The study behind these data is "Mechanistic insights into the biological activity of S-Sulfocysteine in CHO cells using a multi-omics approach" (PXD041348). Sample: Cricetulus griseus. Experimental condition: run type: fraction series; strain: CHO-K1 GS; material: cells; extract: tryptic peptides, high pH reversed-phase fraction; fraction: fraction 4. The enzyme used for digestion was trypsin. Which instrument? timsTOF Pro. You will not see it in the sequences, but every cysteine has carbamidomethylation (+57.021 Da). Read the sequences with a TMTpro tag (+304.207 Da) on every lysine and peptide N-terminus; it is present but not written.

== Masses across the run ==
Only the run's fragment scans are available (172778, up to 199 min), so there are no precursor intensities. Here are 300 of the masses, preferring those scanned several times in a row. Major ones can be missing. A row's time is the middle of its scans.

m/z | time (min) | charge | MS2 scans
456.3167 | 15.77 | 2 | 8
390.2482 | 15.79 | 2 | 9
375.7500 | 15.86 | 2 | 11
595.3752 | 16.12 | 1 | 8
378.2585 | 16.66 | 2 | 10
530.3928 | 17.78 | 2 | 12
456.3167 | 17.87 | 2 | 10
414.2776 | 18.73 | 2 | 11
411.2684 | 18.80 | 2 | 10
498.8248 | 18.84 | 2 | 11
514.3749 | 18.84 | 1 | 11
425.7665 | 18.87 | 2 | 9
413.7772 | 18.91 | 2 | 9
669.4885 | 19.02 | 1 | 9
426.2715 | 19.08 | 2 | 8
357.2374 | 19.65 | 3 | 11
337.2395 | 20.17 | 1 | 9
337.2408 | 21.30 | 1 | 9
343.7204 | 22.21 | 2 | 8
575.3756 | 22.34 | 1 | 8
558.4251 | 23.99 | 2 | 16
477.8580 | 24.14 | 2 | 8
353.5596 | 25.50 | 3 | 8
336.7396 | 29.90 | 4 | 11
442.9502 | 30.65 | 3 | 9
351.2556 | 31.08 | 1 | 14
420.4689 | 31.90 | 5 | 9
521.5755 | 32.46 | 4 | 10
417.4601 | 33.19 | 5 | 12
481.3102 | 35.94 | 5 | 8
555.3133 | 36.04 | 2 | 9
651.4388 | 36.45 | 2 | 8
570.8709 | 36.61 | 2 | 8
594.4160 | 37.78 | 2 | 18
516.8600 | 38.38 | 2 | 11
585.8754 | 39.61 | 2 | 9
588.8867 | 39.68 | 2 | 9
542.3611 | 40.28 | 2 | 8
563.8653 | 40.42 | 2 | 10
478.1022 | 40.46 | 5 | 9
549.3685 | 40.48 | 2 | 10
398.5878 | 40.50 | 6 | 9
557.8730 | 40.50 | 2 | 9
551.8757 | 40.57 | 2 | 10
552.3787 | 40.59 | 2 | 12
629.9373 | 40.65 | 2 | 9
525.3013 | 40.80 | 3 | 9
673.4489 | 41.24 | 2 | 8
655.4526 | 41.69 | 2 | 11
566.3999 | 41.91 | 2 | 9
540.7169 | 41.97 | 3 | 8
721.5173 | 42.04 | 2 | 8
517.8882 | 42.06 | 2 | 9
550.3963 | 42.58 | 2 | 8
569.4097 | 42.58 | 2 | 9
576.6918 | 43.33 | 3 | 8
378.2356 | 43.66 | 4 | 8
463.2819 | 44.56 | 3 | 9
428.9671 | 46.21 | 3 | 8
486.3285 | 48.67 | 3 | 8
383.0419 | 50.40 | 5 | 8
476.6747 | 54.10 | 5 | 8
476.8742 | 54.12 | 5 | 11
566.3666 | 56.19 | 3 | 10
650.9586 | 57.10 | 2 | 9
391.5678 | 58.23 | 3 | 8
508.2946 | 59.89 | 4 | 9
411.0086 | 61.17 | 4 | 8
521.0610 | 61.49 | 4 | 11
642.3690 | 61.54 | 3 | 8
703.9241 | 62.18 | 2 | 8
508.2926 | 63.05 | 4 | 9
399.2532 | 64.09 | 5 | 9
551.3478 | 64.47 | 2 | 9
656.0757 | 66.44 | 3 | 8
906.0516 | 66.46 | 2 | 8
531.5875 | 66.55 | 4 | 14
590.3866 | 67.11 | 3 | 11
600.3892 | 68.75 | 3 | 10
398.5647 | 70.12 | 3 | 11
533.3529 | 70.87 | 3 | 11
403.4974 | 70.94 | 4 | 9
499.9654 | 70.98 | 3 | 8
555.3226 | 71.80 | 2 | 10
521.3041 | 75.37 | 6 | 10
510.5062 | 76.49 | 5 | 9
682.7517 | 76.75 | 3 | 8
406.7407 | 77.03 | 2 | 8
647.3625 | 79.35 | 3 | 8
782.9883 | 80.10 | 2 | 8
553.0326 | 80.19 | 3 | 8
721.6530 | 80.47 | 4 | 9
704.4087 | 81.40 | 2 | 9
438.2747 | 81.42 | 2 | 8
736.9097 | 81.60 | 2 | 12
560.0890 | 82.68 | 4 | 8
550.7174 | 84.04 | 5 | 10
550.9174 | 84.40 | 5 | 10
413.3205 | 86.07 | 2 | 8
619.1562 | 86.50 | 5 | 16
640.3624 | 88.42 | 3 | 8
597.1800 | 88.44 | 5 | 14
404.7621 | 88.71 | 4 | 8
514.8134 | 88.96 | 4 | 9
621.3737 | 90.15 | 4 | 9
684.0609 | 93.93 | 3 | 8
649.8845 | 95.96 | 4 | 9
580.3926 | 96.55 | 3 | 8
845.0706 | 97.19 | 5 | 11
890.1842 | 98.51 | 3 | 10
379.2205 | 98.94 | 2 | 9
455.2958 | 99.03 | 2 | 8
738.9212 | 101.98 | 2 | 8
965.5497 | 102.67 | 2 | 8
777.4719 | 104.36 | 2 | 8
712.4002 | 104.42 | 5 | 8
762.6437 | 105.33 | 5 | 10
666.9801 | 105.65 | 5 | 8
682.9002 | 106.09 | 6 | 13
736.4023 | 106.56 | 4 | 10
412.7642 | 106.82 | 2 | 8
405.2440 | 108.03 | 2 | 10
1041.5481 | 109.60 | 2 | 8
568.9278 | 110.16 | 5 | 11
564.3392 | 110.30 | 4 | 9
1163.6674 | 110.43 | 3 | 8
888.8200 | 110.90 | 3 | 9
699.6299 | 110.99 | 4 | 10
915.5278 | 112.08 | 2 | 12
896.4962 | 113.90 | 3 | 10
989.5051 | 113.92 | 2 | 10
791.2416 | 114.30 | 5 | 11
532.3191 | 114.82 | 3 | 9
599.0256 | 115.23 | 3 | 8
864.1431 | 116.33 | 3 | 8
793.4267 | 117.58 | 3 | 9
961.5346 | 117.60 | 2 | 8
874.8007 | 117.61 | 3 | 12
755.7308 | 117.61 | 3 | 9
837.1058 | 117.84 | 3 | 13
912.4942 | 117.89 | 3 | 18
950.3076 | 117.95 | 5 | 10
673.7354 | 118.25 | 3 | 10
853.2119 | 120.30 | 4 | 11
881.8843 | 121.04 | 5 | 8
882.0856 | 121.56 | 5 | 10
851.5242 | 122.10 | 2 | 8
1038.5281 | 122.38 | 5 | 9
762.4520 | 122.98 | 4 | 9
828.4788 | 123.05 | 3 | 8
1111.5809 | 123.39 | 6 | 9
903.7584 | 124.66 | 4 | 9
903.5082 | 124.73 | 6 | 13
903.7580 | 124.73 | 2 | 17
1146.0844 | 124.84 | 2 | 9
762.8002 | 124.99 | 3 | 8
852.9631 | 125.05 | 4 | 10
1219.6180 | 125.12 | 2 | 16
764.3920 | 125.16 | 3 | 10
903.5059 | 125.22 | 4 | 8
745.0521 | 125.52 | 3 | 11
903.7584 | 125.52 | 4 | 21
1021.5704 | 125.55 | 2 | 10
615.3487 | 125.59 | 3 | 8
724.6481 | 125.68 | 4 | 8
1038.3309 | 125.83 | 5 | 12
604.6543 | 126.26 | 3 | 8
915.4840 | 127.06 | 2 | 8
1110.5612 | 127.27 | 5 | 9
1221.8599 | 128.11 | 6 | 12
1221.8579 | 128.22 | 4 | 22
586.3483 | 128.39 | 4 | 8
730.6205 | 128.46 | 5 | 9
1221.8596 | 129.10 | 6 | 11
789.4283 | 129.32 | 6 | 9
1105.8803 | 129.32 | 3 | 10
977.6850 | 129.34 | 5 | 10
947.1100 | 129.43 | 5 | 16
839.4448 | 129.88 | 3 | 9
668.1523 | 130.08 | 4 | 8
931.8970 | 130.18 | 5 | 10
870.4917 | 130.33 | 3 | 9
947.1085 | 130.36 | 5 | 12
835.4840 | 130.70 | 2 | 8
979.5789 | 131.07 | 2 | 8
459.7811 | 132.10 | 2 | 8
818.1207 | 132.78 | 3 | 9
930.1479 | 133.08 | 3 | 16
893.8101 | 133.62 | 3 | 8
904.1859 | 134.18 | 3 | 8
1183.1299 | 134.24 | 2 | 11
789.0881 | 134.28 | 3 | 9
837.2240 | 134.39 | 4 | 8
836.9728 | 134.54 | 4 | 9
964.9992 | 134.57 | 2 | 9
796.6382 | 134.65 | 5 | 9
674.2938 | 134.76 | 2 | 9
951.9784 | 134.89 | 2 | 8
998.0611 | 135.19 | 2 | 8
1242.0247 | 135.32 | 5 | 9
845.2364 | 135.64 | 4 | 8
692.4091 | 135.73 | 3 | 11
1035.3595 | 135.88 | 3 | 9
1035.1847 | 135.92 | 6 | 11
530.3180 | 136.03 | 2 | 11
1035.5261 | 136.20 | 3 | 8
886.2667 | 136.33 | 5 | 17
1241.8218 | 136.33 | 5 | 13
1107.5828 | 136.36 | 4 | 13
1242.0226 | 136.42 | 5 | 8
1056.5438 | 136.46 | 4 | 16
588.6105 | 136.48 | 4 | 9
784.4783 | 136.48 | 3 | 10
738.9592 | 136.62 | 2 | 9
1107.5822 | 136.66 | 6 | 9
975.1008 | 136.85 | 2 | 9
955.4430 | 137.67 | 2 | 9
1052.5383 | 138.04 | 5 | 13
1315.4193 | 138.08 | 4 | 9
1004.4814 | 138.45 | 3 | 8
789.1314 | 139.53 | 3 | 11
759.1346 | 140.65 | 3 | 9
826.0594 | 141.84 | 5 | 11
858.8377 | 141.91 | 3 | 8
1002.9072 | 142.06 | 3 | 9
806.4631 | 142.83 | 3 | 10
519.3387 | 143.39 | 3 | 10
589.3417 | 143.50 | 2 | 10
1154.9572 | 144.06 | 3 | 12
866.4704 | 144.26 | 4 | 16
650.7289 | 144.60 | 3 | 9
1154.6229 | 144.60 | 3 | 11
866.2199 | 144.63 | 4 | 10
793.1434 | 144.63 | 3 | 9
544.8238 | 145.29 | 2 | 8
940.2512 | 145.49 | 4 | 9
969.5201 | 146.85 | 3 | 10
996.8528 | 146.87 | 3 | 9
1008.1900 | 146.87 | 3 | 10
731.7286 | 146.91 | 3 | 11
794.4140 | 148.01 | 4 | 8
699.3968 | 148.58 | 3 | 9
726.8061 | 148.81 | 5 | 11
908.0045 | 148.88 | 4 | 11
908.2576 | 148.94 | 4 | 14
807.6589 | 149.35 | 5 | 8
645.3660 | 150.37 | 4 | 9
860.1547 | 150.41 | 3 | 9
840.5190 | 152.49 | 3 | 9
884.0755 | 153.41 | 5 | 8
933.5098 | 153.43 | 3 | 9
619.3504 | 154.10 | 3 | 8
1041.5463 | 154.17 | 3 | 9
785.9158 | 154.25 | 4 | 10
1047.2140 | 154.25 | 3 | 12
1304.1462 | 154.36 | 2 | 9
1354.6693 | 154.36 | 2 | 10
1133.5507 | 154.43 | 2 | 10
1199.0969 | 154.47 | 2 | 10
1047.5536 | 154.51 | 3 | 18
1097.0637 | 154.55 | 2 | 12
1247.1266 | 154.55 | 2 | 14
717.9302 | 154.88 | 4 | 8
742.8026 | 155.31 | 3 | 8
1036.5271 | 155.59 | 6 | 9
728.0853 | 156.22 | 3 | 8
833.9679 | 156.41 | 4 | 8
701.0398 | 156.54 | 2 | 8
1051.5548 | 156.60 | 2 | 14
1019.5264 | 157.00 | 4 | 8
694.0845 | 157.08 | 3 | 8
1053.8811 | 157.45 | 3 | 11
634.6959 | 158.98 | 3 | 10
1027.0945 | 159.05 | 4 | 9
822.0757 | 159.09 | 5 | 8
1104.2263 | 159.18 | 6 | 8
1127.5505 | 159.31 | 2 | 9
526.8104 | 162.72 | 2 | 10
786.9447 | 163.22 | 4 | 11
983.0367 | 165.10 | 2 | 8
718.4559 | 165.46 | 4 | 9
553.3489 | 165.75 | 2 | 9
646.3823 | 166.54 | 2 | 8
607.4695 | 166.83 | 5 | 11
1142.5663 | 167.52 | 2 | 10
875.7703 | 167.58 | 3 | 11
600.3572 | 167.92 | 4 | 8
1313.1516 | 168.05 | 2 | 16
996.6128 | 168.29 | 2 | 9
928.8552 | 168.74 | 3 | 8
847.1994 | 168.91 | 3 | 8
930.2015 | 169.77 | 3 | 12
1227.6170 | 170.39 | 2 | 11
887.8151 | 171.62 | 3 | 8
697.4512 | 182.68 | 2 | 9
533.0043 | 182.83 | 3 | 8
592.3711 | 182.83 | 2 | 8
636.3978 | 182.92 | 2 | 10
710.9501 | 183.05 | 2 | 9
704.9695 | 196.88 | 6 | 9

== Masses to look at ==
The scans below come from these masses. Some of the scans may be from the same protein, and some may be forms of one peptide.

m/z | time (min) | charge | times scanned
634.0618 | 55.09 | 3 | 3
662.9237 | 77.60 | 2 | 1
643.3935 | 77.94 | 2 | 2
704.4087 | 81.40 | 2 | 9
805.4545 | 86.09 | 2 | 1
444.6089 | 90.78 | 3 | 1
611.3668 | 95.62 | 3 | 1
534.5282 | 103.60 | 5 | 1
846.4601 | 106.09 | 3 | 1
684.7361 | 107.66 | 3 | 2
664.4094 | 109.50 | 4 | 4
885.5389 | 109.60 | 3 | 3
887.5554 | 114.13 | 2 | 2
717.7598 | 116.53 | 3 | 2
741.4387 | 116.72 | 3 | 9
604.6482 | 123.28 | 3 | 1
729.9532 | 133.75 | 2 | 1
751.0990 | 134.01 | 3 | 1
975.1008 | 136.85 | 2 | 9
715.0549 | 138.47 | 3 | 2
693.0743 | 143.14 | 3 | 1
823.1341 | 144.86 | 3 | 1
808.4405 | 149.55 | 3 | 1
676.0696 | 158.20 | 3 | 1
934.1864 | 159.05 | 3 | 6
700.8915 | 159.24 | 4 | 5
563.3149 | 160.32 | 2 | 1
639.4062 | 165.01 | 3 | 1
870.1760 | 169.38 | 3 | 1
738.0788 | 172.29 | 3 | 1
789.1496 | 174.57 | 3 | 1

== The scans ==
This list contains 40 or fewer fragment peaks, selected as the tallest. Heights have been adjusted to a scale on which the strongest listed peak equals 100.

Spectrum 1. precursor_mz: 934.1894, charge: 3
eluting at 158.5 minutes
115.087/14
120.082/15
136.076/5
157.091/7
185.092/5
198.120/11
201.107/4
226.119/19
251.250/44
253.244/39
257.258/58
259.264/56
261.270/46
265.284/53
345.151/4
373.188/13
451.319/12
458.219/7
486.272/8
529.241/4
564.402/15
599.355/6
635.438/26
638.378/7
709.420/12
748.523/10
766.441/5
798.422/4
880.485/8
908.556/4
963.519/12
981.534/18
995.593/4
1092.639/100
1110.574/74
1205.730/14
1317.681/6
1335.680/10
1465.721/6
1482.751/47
Candidates:
1) LGYAGNTEPQFIIPSCIAIK, confident, 99%
Labelled peaks: 451.319 y1 | 564.402 y2 | 635.438 y3 | 748.523 y4 | 908.556 y5 | 995.593 y6 | 1092.639 y7 | 1205.730 y8 | 638.378 b3 | 709.420 b4 | 766.441 b5 | 880.485 b6 | 981.534 b7 | 1110.574 b8 | 1335.680 b10 | 1482.751 b11 | 963.519 b7-H2O | 1317.681 b10-H2O | 1465.721 b11-NH3 | 185.092 int. PS | 226.119 int. PQ | 373.188 int. PQF | 486.272 int. PQFI | 529.241 int. PSCIA | 599.355 int. PQFII | 120.082 imm. F | 136.076 imm. Y

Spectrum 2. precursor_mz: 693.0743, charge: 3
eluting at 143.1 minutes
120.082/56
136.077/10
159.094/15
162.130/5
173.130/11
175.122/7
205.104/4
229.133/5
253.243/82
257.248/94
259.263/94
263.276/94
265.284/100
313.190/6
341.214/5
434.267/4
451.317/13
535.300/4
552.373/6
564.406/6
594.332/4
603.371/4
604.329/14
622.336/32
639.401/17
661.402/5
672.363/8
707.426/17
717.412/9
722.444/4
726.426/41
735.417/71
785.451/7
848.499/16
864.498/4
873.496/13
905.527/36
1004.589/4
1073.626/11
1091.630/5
Candidates:
1) ETSIIGVSLFSSTK, confident, 99%
Labelled peaks: 451.317 y1 | 552.373 y2 | 639.401 y3 | 726.426 y4 | 873.496 y5 | 1073.626 y7 | 535.300 b2 | 622.336 b3 | 735.417 b4 | 848.499 b5 | 905.527 b6 | 1004.589 b7 | 1091.630 b8 | 604.329 b3-H2O | 717.412 b4-H2O | 594.332 a3 | 707.426 a4 | 120.082 imm. F

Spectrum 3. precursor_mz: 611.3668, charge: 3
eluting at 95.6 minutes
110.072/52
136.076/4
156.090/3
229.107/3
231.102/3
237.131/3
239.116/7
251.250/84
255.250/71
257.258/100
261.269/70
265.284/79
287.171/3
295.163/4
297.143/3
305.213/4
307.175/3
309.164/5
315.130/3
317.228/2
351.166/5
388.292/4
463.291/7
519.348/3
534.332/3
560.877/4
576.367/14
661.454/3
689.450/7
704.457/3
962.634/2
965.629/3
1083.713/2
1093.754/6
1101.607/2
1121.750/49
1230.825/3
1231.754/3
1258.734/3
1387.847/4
Candidates:
1) LTGIKHELQAN, confident, 98%
Labelled peaks: 519.348 b2 | 576.367 b3 | 689.450 b4 | 1121.750 b5 | 1387.847 b7 | 315.130 y3-NH3 | 661.454 a4 | 1093.754 a5 | 704.457 int. TGIK | 110.072 imm. H | 305.213 tag ion

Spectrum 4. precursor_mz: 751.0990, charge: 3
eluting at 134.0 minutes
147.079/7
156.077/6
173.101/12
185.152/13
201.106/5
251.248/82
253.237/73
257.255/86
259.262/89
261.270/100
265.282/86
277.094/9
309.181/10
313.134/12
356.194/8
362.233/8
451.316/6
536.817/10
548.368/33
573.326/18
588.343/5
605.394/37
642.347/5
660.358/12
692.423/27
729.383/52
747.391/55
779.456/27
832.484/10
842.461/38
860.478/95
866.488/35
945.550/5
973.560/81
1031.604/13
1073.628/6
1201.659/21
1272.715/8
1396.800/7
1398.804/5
Candidates:
1) GPGGSSLLVEALSSSGPK, confident, 99%
Labelled peaks: 451.316 y1 | 548.368 y2 | 605.394 y3 | 692.423 y4 | 779.456 y5 | 866.488 y6 | 362.233 b1 | 573.326 b4 | 660.358 b5 | 747.391 b6 | 860.478 b7 | 973.560 b8 | 1201.659 b10 | 1272.715 b11 | 642.347 b5-H2O | 729.383 b6-H2O | 842.461 b7-H2O | 832.484 a7

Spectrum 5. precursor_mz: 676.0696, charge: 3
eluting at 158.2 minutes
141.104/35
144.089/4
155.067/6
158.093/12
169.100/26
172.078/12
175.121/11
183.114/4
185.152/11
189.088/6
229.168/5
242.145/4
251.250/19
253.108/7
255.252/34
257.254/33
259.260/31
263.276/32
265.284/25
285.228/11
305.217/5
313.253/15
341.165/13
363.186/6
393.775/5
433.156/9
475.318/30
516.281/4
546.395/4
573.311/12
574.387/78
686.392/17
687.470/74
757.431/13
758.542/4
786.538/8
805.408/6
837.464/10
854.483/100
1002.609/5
Candidates:
1) GLVLVTDAVPALGLGNGR, confident, 99%
Labelled peaks: 175.121 y1 | 516.281 y5 | 573.311 y6 | 686.392 y7 | 757.431 y8 | 854.483 y9 | 475.318 b2 | 574.387 b3 | 687.470 b4 | 786.538 b5 | 1002.609 b7 | 158.093 y1-NH3 | 837.464 y9-NH3 | 546.395 a3 | 758.542 a5

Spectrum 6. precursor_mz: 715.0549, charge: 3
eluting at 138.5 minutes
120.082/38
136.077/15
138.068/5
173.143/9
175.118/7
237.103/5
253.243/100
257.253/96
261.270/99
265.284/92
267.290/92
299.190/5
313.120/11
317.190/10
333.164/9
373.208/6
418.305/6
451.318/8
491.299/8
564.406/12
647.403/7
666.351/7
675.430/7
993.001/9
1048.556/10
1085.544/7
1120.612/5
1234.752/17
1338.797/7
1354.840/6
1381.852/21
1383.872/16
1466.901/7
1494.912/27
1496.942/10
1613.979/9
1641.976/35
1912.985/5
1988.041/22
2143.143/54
Candidates: unassigned

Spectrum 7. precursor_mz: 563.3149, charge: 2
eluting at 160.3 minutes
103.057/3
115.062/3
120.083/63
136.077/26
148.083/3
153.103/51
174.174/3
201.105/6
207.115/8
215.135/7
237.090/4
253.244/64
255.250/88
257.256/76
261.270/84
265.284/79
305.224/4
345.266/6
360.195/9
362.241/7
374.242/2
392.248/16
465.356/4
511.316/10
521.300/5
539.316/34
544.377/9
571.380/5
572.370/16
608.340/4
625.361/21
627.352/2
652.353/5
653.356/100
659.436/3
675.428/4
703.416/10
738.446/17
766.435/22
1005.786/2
Candidates:
1) SFNLPML, probable, 90%
Labelled peaks: 360.195 y3 | 392.248 b1 | 539.316 b2 | 653.356 b3 | 766.435 b4 | 521.300 b2-H2O | 511.316 a2 | 625.361 a3 | 738.446 a4 | 120.083 imm. F

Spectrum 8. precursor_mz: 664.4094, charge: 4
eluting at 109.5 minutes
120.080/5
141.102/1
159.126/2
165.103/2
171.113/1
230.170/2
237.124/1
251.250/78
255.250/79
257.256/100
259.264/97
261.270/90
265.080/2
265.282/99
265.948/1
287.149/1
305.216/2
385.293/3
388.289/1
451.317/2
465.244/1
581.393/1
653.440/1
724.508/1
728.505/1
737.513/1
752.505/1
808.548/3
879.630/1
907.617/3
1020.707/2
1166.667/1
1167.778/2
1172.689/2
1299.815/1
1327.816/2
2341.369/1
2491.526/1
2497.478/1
Candidates:
1) KAVLFCLSEDKK, probable, 90%
Labelled peaks: 451.317 y1 | 737.513 b1 | 808.548 b2 | 907.617 b3 | 1020.707 b4 | 1167.778 b5 | 1327.816 b6 | 879.630 a3 | 120.080 imm. F

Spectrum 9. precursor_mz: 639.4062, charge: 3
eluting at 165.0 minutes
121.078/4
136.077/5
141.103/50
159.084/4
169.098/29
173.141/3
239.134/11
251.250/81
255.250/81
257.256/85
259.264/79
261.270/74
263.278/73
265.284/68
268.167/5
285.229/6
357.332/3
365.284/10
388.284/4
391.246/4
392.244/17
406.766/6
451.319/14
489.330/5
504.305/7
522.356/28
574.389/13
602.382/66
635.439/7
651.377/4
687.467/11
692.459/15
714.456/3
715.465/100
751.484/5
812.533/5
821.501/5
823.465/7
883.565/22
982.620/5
Candidates:
1) SPLLPAVLEGLAK, confident, 99%
Labelled peaks: 451.319 y1 | 522.356 y2 | 635.439 y3 | 692.459 y4 | 821.501 y5 | 714.456 y11²⁺ | 392.244 b1 | 602.382 b3 | 715.465 b4 | 883.565 b6 | 982.620 b7 | 574.389 a3 | 687.467 a4 | 268.167 int. PAV

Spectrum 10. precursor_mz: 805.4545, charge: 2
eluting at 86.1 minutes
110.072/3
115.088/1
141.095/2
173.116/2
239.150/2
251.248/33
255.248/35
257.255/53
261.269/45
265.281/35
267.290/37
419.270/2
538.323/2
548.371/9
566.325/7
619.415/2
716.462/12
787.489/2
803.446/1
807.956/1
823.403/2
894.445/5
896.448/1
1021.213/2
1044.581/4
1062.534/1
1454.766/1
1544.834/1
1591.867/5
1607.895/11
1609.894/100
Candidates:
1) GGFPCAPAPK, probable, 90%
Labelled peaks: 548.371 y2 | 619.415 y3 | 716.462 y4 | 1044.581 y7 | 566.325 b3 | 823.403 b5 | 894.445 b6 | 1062.534 b8 | 1609.894 prec

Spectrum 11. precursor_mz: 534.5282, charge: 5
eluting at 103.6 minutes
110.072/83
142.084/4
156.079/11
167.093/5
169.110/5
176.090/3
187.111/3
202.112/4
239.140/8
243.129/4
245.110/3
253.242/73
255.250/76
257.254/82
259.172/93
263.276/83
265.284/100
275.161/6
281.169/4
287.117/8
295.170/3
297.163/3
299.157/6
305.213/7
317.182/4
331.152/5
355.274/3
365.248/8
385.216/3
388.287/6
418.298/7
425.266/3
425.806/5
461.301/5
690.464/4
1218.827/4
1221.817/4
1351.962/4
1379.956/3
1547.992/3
Candidates:
1) LKPKPIDVQVITHHM, possible, 60%
Labelled peaks: 287.117 y2 | 418.298 b1 | 425.806 b2²⁺ | 1379.956 b4 | 1351.962 a4 | 110.072 imm. H | 305.213 tag ion

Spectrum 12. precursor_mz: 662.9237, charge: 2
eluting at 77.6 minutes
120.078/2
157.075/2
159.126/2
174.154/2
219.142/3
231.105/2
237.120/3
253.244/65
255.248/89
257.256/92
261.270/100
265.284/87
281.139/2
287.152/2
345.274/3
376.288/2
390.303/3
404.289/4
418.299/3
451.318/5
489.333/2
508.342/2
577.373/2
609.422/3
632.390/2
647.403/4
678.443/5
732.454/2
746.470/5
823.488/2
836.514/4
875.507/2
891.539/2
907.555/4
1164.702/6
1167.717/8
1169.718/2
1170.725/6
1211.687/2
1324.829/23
Candidates:
1) IASAVQK, probable, 90%
Labelled peaks: 451.318 y1 | 678.443 y3 | 836.514 y5 | 907.555 y6 | 418.299 b1 | 489.333 b2 | 647.403 b4 | 746.470 b5 | 732.454 y4-NH3 | 390.303 a1

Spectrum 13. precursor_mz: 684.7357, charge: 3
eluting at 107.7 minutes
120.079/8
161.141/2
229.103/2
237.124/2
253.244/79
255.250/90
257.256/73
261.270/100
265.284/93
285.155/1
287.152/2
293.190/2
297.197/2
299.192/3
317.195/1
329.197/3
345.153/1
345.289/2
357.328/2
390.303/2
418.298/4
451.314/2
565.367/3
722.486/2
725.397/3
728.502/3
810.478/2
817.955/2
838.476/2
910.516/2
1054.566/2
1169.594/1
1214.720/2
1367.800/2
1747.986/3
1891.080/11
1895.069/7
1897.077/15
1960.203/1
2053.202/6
Compared with scan 8, the neutral mass is about 602.42 Da lighter. Shared peaks include scan 8's y1. Shifted by that mass: that scan's b5 to 565.367 (b2 here), b6 to 725.397 (b3 here).
Candidates:
1) LFCLSEDKK, probable, 90%
Labelled peaks: 451.314 y1 | 1214.720 y5 | 817.955 y8²⁺ | 418.298 b1 | 565.367 b2 | 725.397 b3 | 838.476 b4 | 1054.566 b6 | 1169.594 b7 | 390.303 a1 | 120.079 imm. F

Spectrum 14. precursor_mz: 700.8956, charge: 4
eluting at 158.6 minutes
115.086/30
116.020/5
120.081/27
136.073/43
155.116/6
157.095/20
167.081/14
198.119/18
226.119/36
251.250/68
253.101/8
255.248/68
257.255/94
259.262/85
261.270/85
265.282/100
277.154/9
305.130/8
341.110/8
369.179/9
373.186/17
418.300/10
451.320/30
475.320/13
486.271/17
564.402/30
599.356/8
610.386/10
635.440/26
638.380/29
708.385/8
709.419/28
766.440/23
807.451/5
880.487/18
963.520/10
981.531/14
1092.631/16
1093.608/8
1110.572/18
Same neutral mass as scan 1, in a different charge state and at about the same time. Recurring here: that scan's b5, b6, b7, b8, y1, y2, y3 and y7.
Candidates:
1) LGYAGNTEPQFIIPSCIAIK, confident, 99%
Labelled peaks: 451.320 y1 | 564.402 y2 | 635.440 y3 | 1092.631 y7 | 418.300 b1 | 475.320 b2 | 638.380 b3 | 709.419 b4 | 766.440 b5 | 880.487 b6 | 981.531 b7 | 1110.572 b8 | 963.520 b7-H2O | 610.386 a3 | 373.186 int. PQF | 486.271 int. PQFI | 599.356 int. PQFII | 120.081 imm. F | 136.073 imm. Y

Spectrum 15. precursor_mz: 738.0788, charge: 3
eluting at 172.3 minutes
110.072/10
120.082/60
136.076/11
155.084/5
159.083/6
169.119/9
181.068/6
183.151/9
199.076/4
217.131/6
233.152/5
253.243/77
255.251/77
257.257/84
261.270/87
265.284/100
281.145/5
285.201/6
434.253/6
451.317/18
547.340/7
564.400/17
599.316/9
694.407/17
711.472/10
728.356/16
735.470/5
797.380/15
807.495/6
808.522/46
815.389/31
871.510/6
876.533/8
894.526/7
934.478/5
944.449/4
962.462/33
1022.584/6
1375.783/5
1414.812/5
Candidates:
1) MYESFIESLPFLK, confident, 99%
Labelled peaks: 451.317 y1 | 564.400 y2 | 711.472 y3 | 808.522 y4 | 599.316 b2 | 728.356 b3 | 815.389 b4 | 962.462 b5 | 797.380 b4-H2O | 944.449 b5-H2O | 120.082 imm. F | 136.076 imm. Y

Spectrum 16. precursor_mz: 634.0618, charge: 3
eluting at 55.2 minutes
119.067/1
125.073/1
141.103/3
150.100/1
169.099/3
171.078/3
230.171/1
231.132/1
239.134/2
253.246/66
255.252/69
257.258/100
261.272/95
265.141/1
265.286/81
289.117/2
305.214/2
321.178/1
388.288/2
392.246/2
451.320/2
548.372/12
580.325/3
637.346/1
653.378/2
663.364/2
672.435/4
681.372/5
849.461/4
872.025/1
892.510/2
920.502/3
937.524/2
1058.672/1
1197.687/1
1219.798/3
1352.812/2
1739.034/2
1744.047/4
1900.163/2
Candidates:
1) STSTPAAKPK, probable, 90%
Labelled peaks: 451.320 y1 | 548.372 y2 | 1219.798 y6 | 392.246 b1 | 580.325 b3 | 681.372 b4 | 849.461 b6 | 920.502 b7 | 1352.812 b8 | 663.364 b4-H2O | 653.378 a4 | 892.510 a7 | 1900.163 prec | 305.214 tag ion

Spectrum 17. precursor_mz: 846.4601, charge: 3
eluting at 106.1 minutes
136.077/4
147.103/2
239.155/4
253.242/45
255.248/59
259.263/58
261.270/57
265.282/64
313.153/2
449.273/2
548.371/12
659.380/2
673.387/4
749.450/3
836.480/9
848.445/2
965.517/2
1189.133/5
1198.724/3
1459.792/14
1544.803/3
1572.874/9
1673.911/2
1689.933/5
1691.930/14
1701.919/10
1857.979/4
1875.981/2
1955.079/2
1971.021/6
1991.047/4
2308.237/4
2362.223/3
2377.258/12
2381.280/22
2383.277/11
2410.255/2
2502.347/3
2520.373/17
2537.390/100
Candidates:
1) CKPGFFNLESSNPK, probable, 90%
Labelled peaks: 548.371 y2 | 749.450 y4 | 836.480 y5 | 965.517 y6 | 449.273 b2²⁺ | 673.387 b6²⁺ | 1459.792 b7 | 1572.874 b8 | 1701.919 b9 | 1875.981 b11 | 1857.979 b11-H2O | 2537.390 prec

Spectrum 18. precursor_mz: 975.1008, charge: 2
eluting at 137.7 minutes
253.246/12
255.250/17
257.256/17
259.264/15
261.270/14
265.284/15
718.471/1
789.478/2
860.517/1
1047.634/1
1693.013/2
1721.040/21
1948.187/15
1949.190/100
Candidates:
1) LGGSAVISLEGKPL, probable, 90%
Labelled peaks: 718.471 y4 | 1047.634 y7 | 789.478 b6 | 1721.040 b12 | 1949.190 prec

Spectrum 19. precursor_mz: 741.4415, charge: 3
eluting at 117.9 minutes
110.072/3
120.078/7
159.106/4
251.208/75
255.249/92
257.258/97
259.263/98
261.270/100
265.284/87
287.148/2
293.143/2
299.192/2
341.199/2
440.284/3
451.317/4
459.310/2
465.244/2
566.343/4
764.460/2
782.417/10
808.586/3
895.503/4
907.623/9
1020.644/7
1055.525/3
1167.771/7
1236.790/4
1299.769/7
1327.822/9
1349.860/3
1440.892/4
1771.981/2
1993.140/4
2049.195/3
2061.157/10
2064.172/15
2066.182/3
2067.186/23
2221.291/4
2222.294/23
Compared with scan 8, this peptide measures about 432.31 Da lighter. Shared peaks include that scan's b3, b5 and y1.
Candidates:
1) KAVLFCLSEDK, probable, 90%
Labelled peaks: 451.317 y1 | 566.343 y2 | 782.417 y4 | 895.503 y5 | 1055.525 y6 | 907.623 b3 | 1167.771 b5 | 1440.892 b7 | 764.460 b8²⁺ | 1771.981 b10 | 2222.294 prec | 120.078 imm. F

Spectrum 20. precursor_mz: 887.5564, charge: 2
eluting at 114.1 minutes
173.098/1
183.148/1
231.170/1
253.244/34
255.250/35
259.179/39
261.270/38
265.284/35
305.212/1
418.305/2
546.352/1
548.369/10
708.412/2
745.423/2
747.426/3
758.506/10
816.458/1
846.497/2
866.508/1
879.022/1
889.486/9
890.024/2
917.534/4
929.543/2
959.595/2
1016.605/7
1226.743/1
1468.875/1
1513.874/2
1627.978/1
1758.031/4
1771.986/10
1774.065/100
Candidates:
1) LQSNVAVPIPK, probable, 90%
Labelled peaks: 548.369 y2 | 758.506 y4 | 418.305 b1 | 546.352 b2 | 747.426 b4 | 846.497 b5 | 917.534 b6 | 1016.605 b7 | 1226.743 b9 | 305.212 tag ion

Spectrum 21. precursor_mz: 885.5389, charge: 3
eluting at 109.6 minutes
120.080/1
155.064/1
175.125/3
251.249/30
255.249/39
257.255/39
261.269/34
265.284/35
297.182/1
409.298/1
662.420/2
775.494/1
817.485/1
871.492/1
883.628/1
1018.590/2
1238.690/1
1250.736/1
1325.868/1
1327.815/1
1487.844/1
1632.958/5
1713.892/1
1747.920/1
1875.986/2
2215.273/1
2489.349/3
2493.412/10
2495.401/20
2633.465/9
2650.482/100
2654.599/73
Candidates:
1) KAVLFCLSEDKK, probable, 90%
Labelled peaks: 883.628 y2 | 1487.844 y7 | 1327.815 b6 | 2654.599 prec | 120.080 imm. F
Probably mixed in: MILIQDGSQNTNVDKPLR/3 at m/z 884.17, with 662.420 b3 | 1018.590 b6 | 1747.920 y13 | 1875.986 y14

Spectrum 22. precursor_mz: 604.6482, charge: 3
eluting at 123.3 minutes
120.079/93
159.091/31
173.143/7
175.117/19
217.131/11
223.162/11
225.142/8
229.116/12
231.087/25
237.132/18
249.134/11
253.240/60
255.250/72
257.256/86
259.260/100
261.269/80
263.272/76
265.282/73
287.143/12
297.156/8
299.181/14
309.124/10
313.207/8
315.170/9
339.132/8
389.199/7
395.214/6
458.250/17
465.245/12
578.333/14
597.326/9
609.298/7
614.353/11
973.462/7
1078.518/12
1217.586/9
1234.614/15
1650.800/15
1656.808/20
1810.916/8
Candidates:
1) CLPFFNDRPWR, confident, 99%
Labelled peaks: 175.117 y1 | 458.250 y3 | 614.353 y4 | 1234.614 y9 | 465.245 b1 | 578.333 b2 | 597.326 y4-NH3 | 973.462 y7-NH3 | 1217.586 y9-NH3 | 609.298 y9-NH3²⁺ | 120.079 imm. F | 159.091 imm. W

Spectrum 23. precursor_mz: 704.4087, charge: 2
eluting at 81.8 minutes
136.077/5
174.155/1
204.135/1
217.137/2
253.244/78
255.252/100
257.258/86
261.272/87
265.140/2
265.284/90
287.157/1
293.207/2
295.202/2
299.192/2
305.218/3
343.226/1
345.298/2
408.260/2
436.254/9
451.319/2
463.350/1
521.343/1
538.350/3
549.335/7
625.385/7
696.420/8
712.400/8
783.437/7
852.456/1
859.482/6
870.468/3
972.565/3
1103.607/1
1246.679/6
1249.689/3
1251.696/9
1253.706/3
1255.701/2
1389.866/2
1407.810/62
Candidates:
1) MIYASSK, probable, 90%
Labelled peaks: 451.319 y1 | 538.350 y2 | 625.385 y3 | 696.420 y4 | 859.482 y5 | 972.565 y6 | 436.254 b1 | 549.335 b2 | 712.400 b3 | 783.437 b4 | 870.468 b5 | 852.456 b5-H2O | 408.260 a1 | 521.343 a2 | 1407.810 prec | 136.077 imm. Y

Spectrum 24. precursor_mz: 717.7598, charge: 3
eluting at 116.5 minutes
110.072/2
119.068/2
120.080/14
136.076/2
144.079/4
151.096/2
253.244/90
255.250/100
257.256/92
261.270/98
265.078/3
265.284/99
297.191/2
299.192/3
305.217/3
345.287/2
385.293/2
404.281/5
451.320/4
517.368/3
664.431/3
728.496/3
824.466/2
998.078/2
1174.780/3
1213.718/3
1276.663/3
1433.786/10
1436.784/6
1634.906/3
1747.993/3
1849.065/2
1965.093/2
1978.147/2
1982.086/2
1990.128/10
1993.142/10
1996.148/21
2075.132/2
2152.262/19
Against scan 13, this peptide measures about 99.07 Da heavier. The peaks in common include that scan's y1. Shifted by that mass: that scan's b1 to 517.368 (b2 here), b2 to 664.431 (b3 here), b3 to 824.466 (b4 here).
Candidates:
1) VLFCLSEDKK, likely, 75%
Labelled peaks: 451.320 y1 | 1634.906 y8 | 1747.993 y9 | 404.281 b1 | 517.368 b2 | 664.431 b3 | 824.466 b4 | 120.080 imm. F | 305.217 tag ion

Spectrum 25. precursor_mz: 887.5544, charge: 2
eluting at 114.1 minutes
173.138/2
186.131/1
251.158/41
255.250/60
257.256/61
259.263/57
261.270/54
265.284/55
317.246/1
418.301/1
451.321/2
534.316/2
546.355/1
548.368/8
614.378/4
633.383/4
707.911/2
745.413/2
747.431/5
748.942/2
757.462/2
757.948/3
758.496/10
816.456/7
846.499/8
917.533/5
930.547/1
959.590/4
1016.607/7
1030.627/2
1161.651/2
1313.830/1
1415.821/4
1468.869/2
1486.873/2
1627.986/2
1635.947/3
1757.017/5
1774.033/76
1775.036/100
Same precursor as scan 20 and at about the same time. Recurring here: that scan's b1, b2, b4, b5, b6, b7, y2 and y4.
Candidates:
1) LQSNVAVPIPK, probable, 90%
Labelled peaks: 451.321 y1 | 548.368 y2 | 758.496 y4 | 418.301 b1 | 546.355 b2 | 633.383 b3 | 747.431 b4 | 846.499 b5 | 917.533 b6 | 1016.607 b7

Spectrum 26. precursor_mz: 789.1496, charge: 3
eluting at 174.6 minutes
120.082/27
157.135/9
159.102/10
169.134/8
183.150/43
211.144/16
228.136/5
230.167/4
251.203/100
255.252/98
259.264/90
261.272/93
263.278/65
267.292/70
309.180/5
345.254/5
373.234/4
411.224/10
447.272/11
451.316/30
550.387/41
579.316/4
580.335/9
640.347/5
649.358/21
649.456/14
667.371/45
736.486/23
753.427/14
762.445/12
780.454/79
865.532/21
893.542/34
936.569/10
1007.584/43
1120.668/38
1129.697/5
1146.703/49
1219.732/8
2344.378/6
Candidates:
1) AFGSILNLVPLAESVVK, confident, 99%
Labelled peaks: 451.316 y1 | 550.387 y2 | 649.456 y3 | 736.486 y4 | 865.532 y5 | 936.569 y6 | 1146.703 y8 | 580.335 b3 | 667.371 b4 | 780.454 b5 | 893.542 b6 | 1007.584 b7 | 1120.668 b8 | 1219.732 b9 | 649.358 b4-H2O | 762.445 b5-H2O | 183.150 int. PL-CO | 211.144 int. PL | 228.136 int. LN | 411.224 int. PLAE | 120.082 imm. F

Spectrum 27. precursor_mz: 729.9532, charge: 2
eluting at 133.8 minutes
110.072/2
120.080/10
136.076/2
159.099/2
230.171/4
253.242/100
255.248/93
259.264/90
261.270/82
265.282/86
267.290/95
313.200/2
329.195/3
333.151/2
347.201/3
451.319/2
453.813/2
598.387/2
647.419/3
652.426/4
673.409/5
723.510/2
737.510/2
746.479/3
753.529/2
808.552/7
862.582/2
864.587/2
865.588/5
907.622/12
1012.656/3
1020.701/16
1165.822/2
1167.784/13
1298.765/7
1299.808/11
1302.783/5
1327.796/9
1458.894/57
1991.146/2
Candidates:
1) KAVLFCL, possible, 45%
2) KAVIFCL, unlikely, 25%
Mass alone cannot separate the I and L versions.
Labelled peaks, taking the likeliest candidate: 737.510 b1 | 808.552 b2 | 907.622 b3 | 1020.701 b4 | 1167.784 b5 | 1327.796 b6 | 1299.808 a6 | 1458.894 prec | 120.080 imm. F

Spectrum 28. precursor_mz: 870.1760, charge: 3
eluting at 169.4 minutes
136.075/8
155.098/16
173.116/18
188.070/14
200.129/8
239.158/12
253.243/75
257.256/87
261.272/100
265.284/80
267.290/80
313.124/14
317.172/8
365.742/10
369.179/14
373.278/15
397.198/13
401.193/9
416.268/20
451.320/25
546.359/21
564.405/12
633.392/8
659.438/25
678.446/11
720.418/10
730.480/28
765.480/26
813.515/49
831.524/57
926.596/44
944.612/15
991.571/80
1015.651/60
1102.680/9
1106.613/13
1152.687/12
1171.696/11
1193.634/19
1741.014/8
Candidates:
1) IQIATLASSILSDPESNIK, confident, 99%
Labelled peaks: 451.320 y1 | 564.405 y2 | 678.446 y3 | 765.480 y4 | 991.571 y6 | 1106.613 y7 | 1193.634 y8 | 546.359 b2 | 659.438 b3 | 730.480 b4 | 831.524 b5 | 944.612 b6 | 1015.651 b7 | 1102.680 b8 | 813.515 b5-H2O | 926.596 b6-H2O | 1171.696 b9-H2O

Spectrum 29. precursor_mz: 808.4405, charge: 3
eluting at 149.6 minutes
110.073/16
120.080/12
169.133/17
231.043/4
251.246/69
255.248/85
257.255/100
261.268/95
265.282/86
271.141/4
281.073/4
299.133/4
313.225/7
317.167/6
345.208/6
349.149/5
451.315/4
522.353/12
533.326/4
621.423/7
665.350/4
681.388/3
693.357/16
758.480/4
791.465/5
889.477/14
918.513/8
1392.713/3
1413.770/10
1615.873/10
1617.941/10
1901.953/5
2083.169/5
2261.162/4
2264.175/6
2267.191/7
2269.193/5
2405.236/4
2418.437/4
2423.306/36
Candidates:
1) EVCPVLDQFLCHVAK, confident, 99%
Labelled peaks: 451.315 y1 | 522.353 y2 | 621.423 y3 | 758.480 y4 | 918.513 y5 | 533.326 b2 | 693.357 b3 | 889.477 b5 | 1392.713 b9 | 1901.953 b13 | 1615.873 y11-H2O | 665.350 a3 | 2423.306 prec | 110.073 imm. H | 120.080 imm. F

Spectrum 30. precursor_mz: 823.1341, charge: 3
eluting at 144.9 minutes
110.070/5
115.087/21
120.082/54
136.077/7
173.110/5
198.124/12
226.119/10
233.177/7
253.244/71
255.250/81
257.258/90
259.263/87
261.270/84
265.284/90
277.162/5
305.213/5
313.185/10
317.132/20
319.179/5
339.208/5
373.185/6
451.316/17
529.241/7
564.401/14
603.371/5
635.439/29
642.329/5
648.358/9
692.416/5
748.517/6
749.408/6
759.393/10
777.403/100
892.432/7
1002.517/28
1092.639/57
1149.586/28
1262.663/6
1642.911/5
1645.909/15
Compared with scan 1, the neutral mass is about 333.17 Da lighter. Recurring here: that scan's y1, y2, y3, y4 and y7. Shifted by that mass: scan 1's b7 to 648.358 (b4 here), b8 to 777.403 (b5 here), b10 to 1002.517 (b7 here), b11 to 1149.586 (b8 here).
Candidates:
1) AGNTEPQFIIPSCIAIK, confident, 99%
Labelled peaks: 451.316 y1 | 564.401 y2 | 635.439 y3 | 748.517 y4 | 1092.639 y7 | 603.371 y8²⁺ | 648.358 b4 | 777.403 b5 | 1002.517 b7 | 1149.586 b8 | 1262.663 b9 | 759.393 b5-H2O | 749.408 a5 | 373.185 int. PQF | 529.241 int. PSCIA | 642.329 int. PSCIAI | 120.082 imm. F | 305.213 tag ion

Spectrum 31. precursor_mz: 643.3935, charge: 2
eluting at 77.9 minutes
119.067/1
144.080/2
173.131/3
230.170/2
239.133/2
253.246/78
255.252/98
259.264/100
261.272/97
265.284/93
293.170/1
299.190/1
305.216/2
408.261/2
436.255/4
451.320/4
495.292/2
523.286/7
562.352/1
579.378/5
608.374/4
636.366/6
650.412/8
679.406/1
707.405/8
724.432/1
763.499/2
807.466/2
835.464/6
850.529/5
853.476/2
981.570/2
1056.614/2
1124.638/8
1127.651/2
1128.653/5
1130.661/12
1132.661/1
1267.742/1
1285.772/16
Candidates: none found

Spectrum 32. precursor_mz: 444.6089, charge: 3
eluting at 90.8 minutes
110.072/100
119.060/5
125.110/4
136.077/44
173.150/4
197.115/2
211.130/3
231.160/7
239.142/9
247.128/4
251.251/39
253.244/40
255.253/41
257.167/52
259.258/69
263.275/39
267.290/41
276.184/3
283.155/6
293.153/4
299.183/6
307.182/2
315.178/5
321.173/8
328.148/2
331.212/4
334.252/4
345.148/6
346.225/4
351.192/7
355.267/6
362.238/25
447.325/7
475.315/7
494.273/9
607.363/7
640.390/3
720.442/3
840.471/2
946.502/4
Candidates:
1) GIHLLYGVR, confident, 98%
Labelled peaks: 331.212 y3 | 494.273 y4 | 607.363 y5 | 720.442 y6 | 362.238 b1 | 475.315 b2 | 840.471 y7-NH3 | 447.325 a2 | 110.072 imm. H | 136.077 imm. Y

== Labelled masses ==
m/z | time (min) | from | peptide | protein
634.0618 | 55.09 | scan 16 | STSTPAAKPK | Histone H1.0 (G3I501)
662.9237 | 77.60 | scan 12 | IASAVQK | Lamc1
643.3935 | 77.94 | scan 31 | unlabelled | -
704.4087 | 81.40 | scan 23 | MIYASSK | Cfl1
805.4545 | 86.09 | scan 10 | GGFPCAPAPK | Sh3gl1
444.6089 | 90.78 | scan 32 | GIHLLYGVR | Translational activator of cytochrome c oxidase 1 (G3HGE9)
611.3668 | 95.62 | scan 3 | LTGIKHELQAN | Cfl1
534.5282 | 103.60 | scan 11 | LKPKPIDVQVITHHM (uncertain) | Actr3, if the peptide is right
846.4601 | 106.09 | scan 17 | CKPGFFNLESSNPK | Lamc1
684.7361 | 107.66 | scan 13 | LFCLSEDKK | Cfl1
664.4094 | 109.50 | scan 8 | KAVLFCLSEDKK | Cfl1
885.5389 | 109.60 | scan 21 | KAVLFCLSEDKK | Cfl1
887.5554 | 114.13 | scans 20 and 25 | LQSNVAVPIPK | Cryz
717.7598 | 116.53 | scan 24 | VLFCLSEDKK (uncertain) | Cfl1, if the peptide is right
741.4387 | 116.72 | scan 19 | KAVLFCLSEDK | Cfl1
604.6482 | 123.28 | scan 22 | CLPFFNDRPWR | Lamc1
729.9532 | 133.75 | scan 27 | KAVLFCL (only a guess) | Cfl1, if the peptide is right
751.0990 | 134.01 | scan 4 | GPGGSSLLVEALSSSGPK | Translational activator of cytochrome c oxidase 1 (G3HGE9)
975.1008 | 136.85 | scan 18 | LGGSAVISLEGKPL | Cfl1
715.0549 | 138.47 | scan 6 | unlabelled | -
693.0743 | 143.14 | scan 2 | ETSIIGVSLFSSTK | Cryz
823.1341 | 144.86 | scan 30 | AGNTEPQFIIPSCIAIK | Actr3
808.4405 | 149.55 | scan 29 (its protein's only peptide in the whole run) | EVCPVLDQFLCHVAK | UDP-D-xylose:beta-D-glucoside alpha-1,3-D-xylosyltransferase (G3GS47) (rests on one peptide)
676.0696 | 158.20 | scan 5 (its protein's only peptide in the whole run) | GLVLVTDAVPALGLGNGR | Amdhd2 (rests on one peptide)
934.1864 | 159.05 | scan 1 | LGYAGNTEPQFIIPSCIAIK | Actr3
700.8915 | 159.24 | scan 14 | LGYAGNTEPQFIIPSCIAIK | Actr3
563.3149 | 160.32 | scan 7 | SFNLPML | Hdac1
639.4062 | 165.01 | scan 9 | SPLLPAVLEGLAK | NOC3L
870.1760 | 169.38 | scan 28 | IQIATLASSILSDPESNIK | NOC3L
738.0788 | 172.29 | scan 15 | MYESFIESLPFLK | Prkar2b
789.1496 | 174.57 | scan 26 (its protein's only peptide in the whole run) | AFGSILNLVPLAESVVK | TK1 (rests on one peptide)

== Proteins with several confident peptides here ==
- Scans 1, 14 and 30: 2 peptides of Actin-related protein 3 (Actr3, G3GZE6). These scans cover residues 19-38 of its 418 residues. Scan 11 may belong here too.
- Scans 2, 20 and 25: 2 peptides of Quinone oxidoreductase (Cryz, A0A061INT9). These scans cover residues 24-34 and 263-276 of its 329 residues.
- Scans 3, 8, 13, 18, 19, 21 and 23: 6 peptides of Cofilin 1, non-muscle (Cfl1, G3IDM2). These scans cover residues 34-45, 115-121, 128-138 and 153-166 of its 166 residues. Scans 24 and 27 may belong here too.
- Scans 4 and 32: 2 peptides of Translational activator of cytochrome c oxidase 1 (LOC100773890, G3HGE9). These scans cover residues 130-156 of its 294 residues.
- Scans 9 and 28: 2 peptides of Nucleolar complex protein 3 homolog (NOC3L, Q91Y26). These scans cover residues 216-234 and 512-524 of its 800 residues.
- Scans 12, 17 and 22: 3 peptides of Laminin subunit gamma-1 (Lamc1, A0A8C2LYC0). These scans cover residues 317-327, 475-488 and 1430-1436 of its 1607 residues.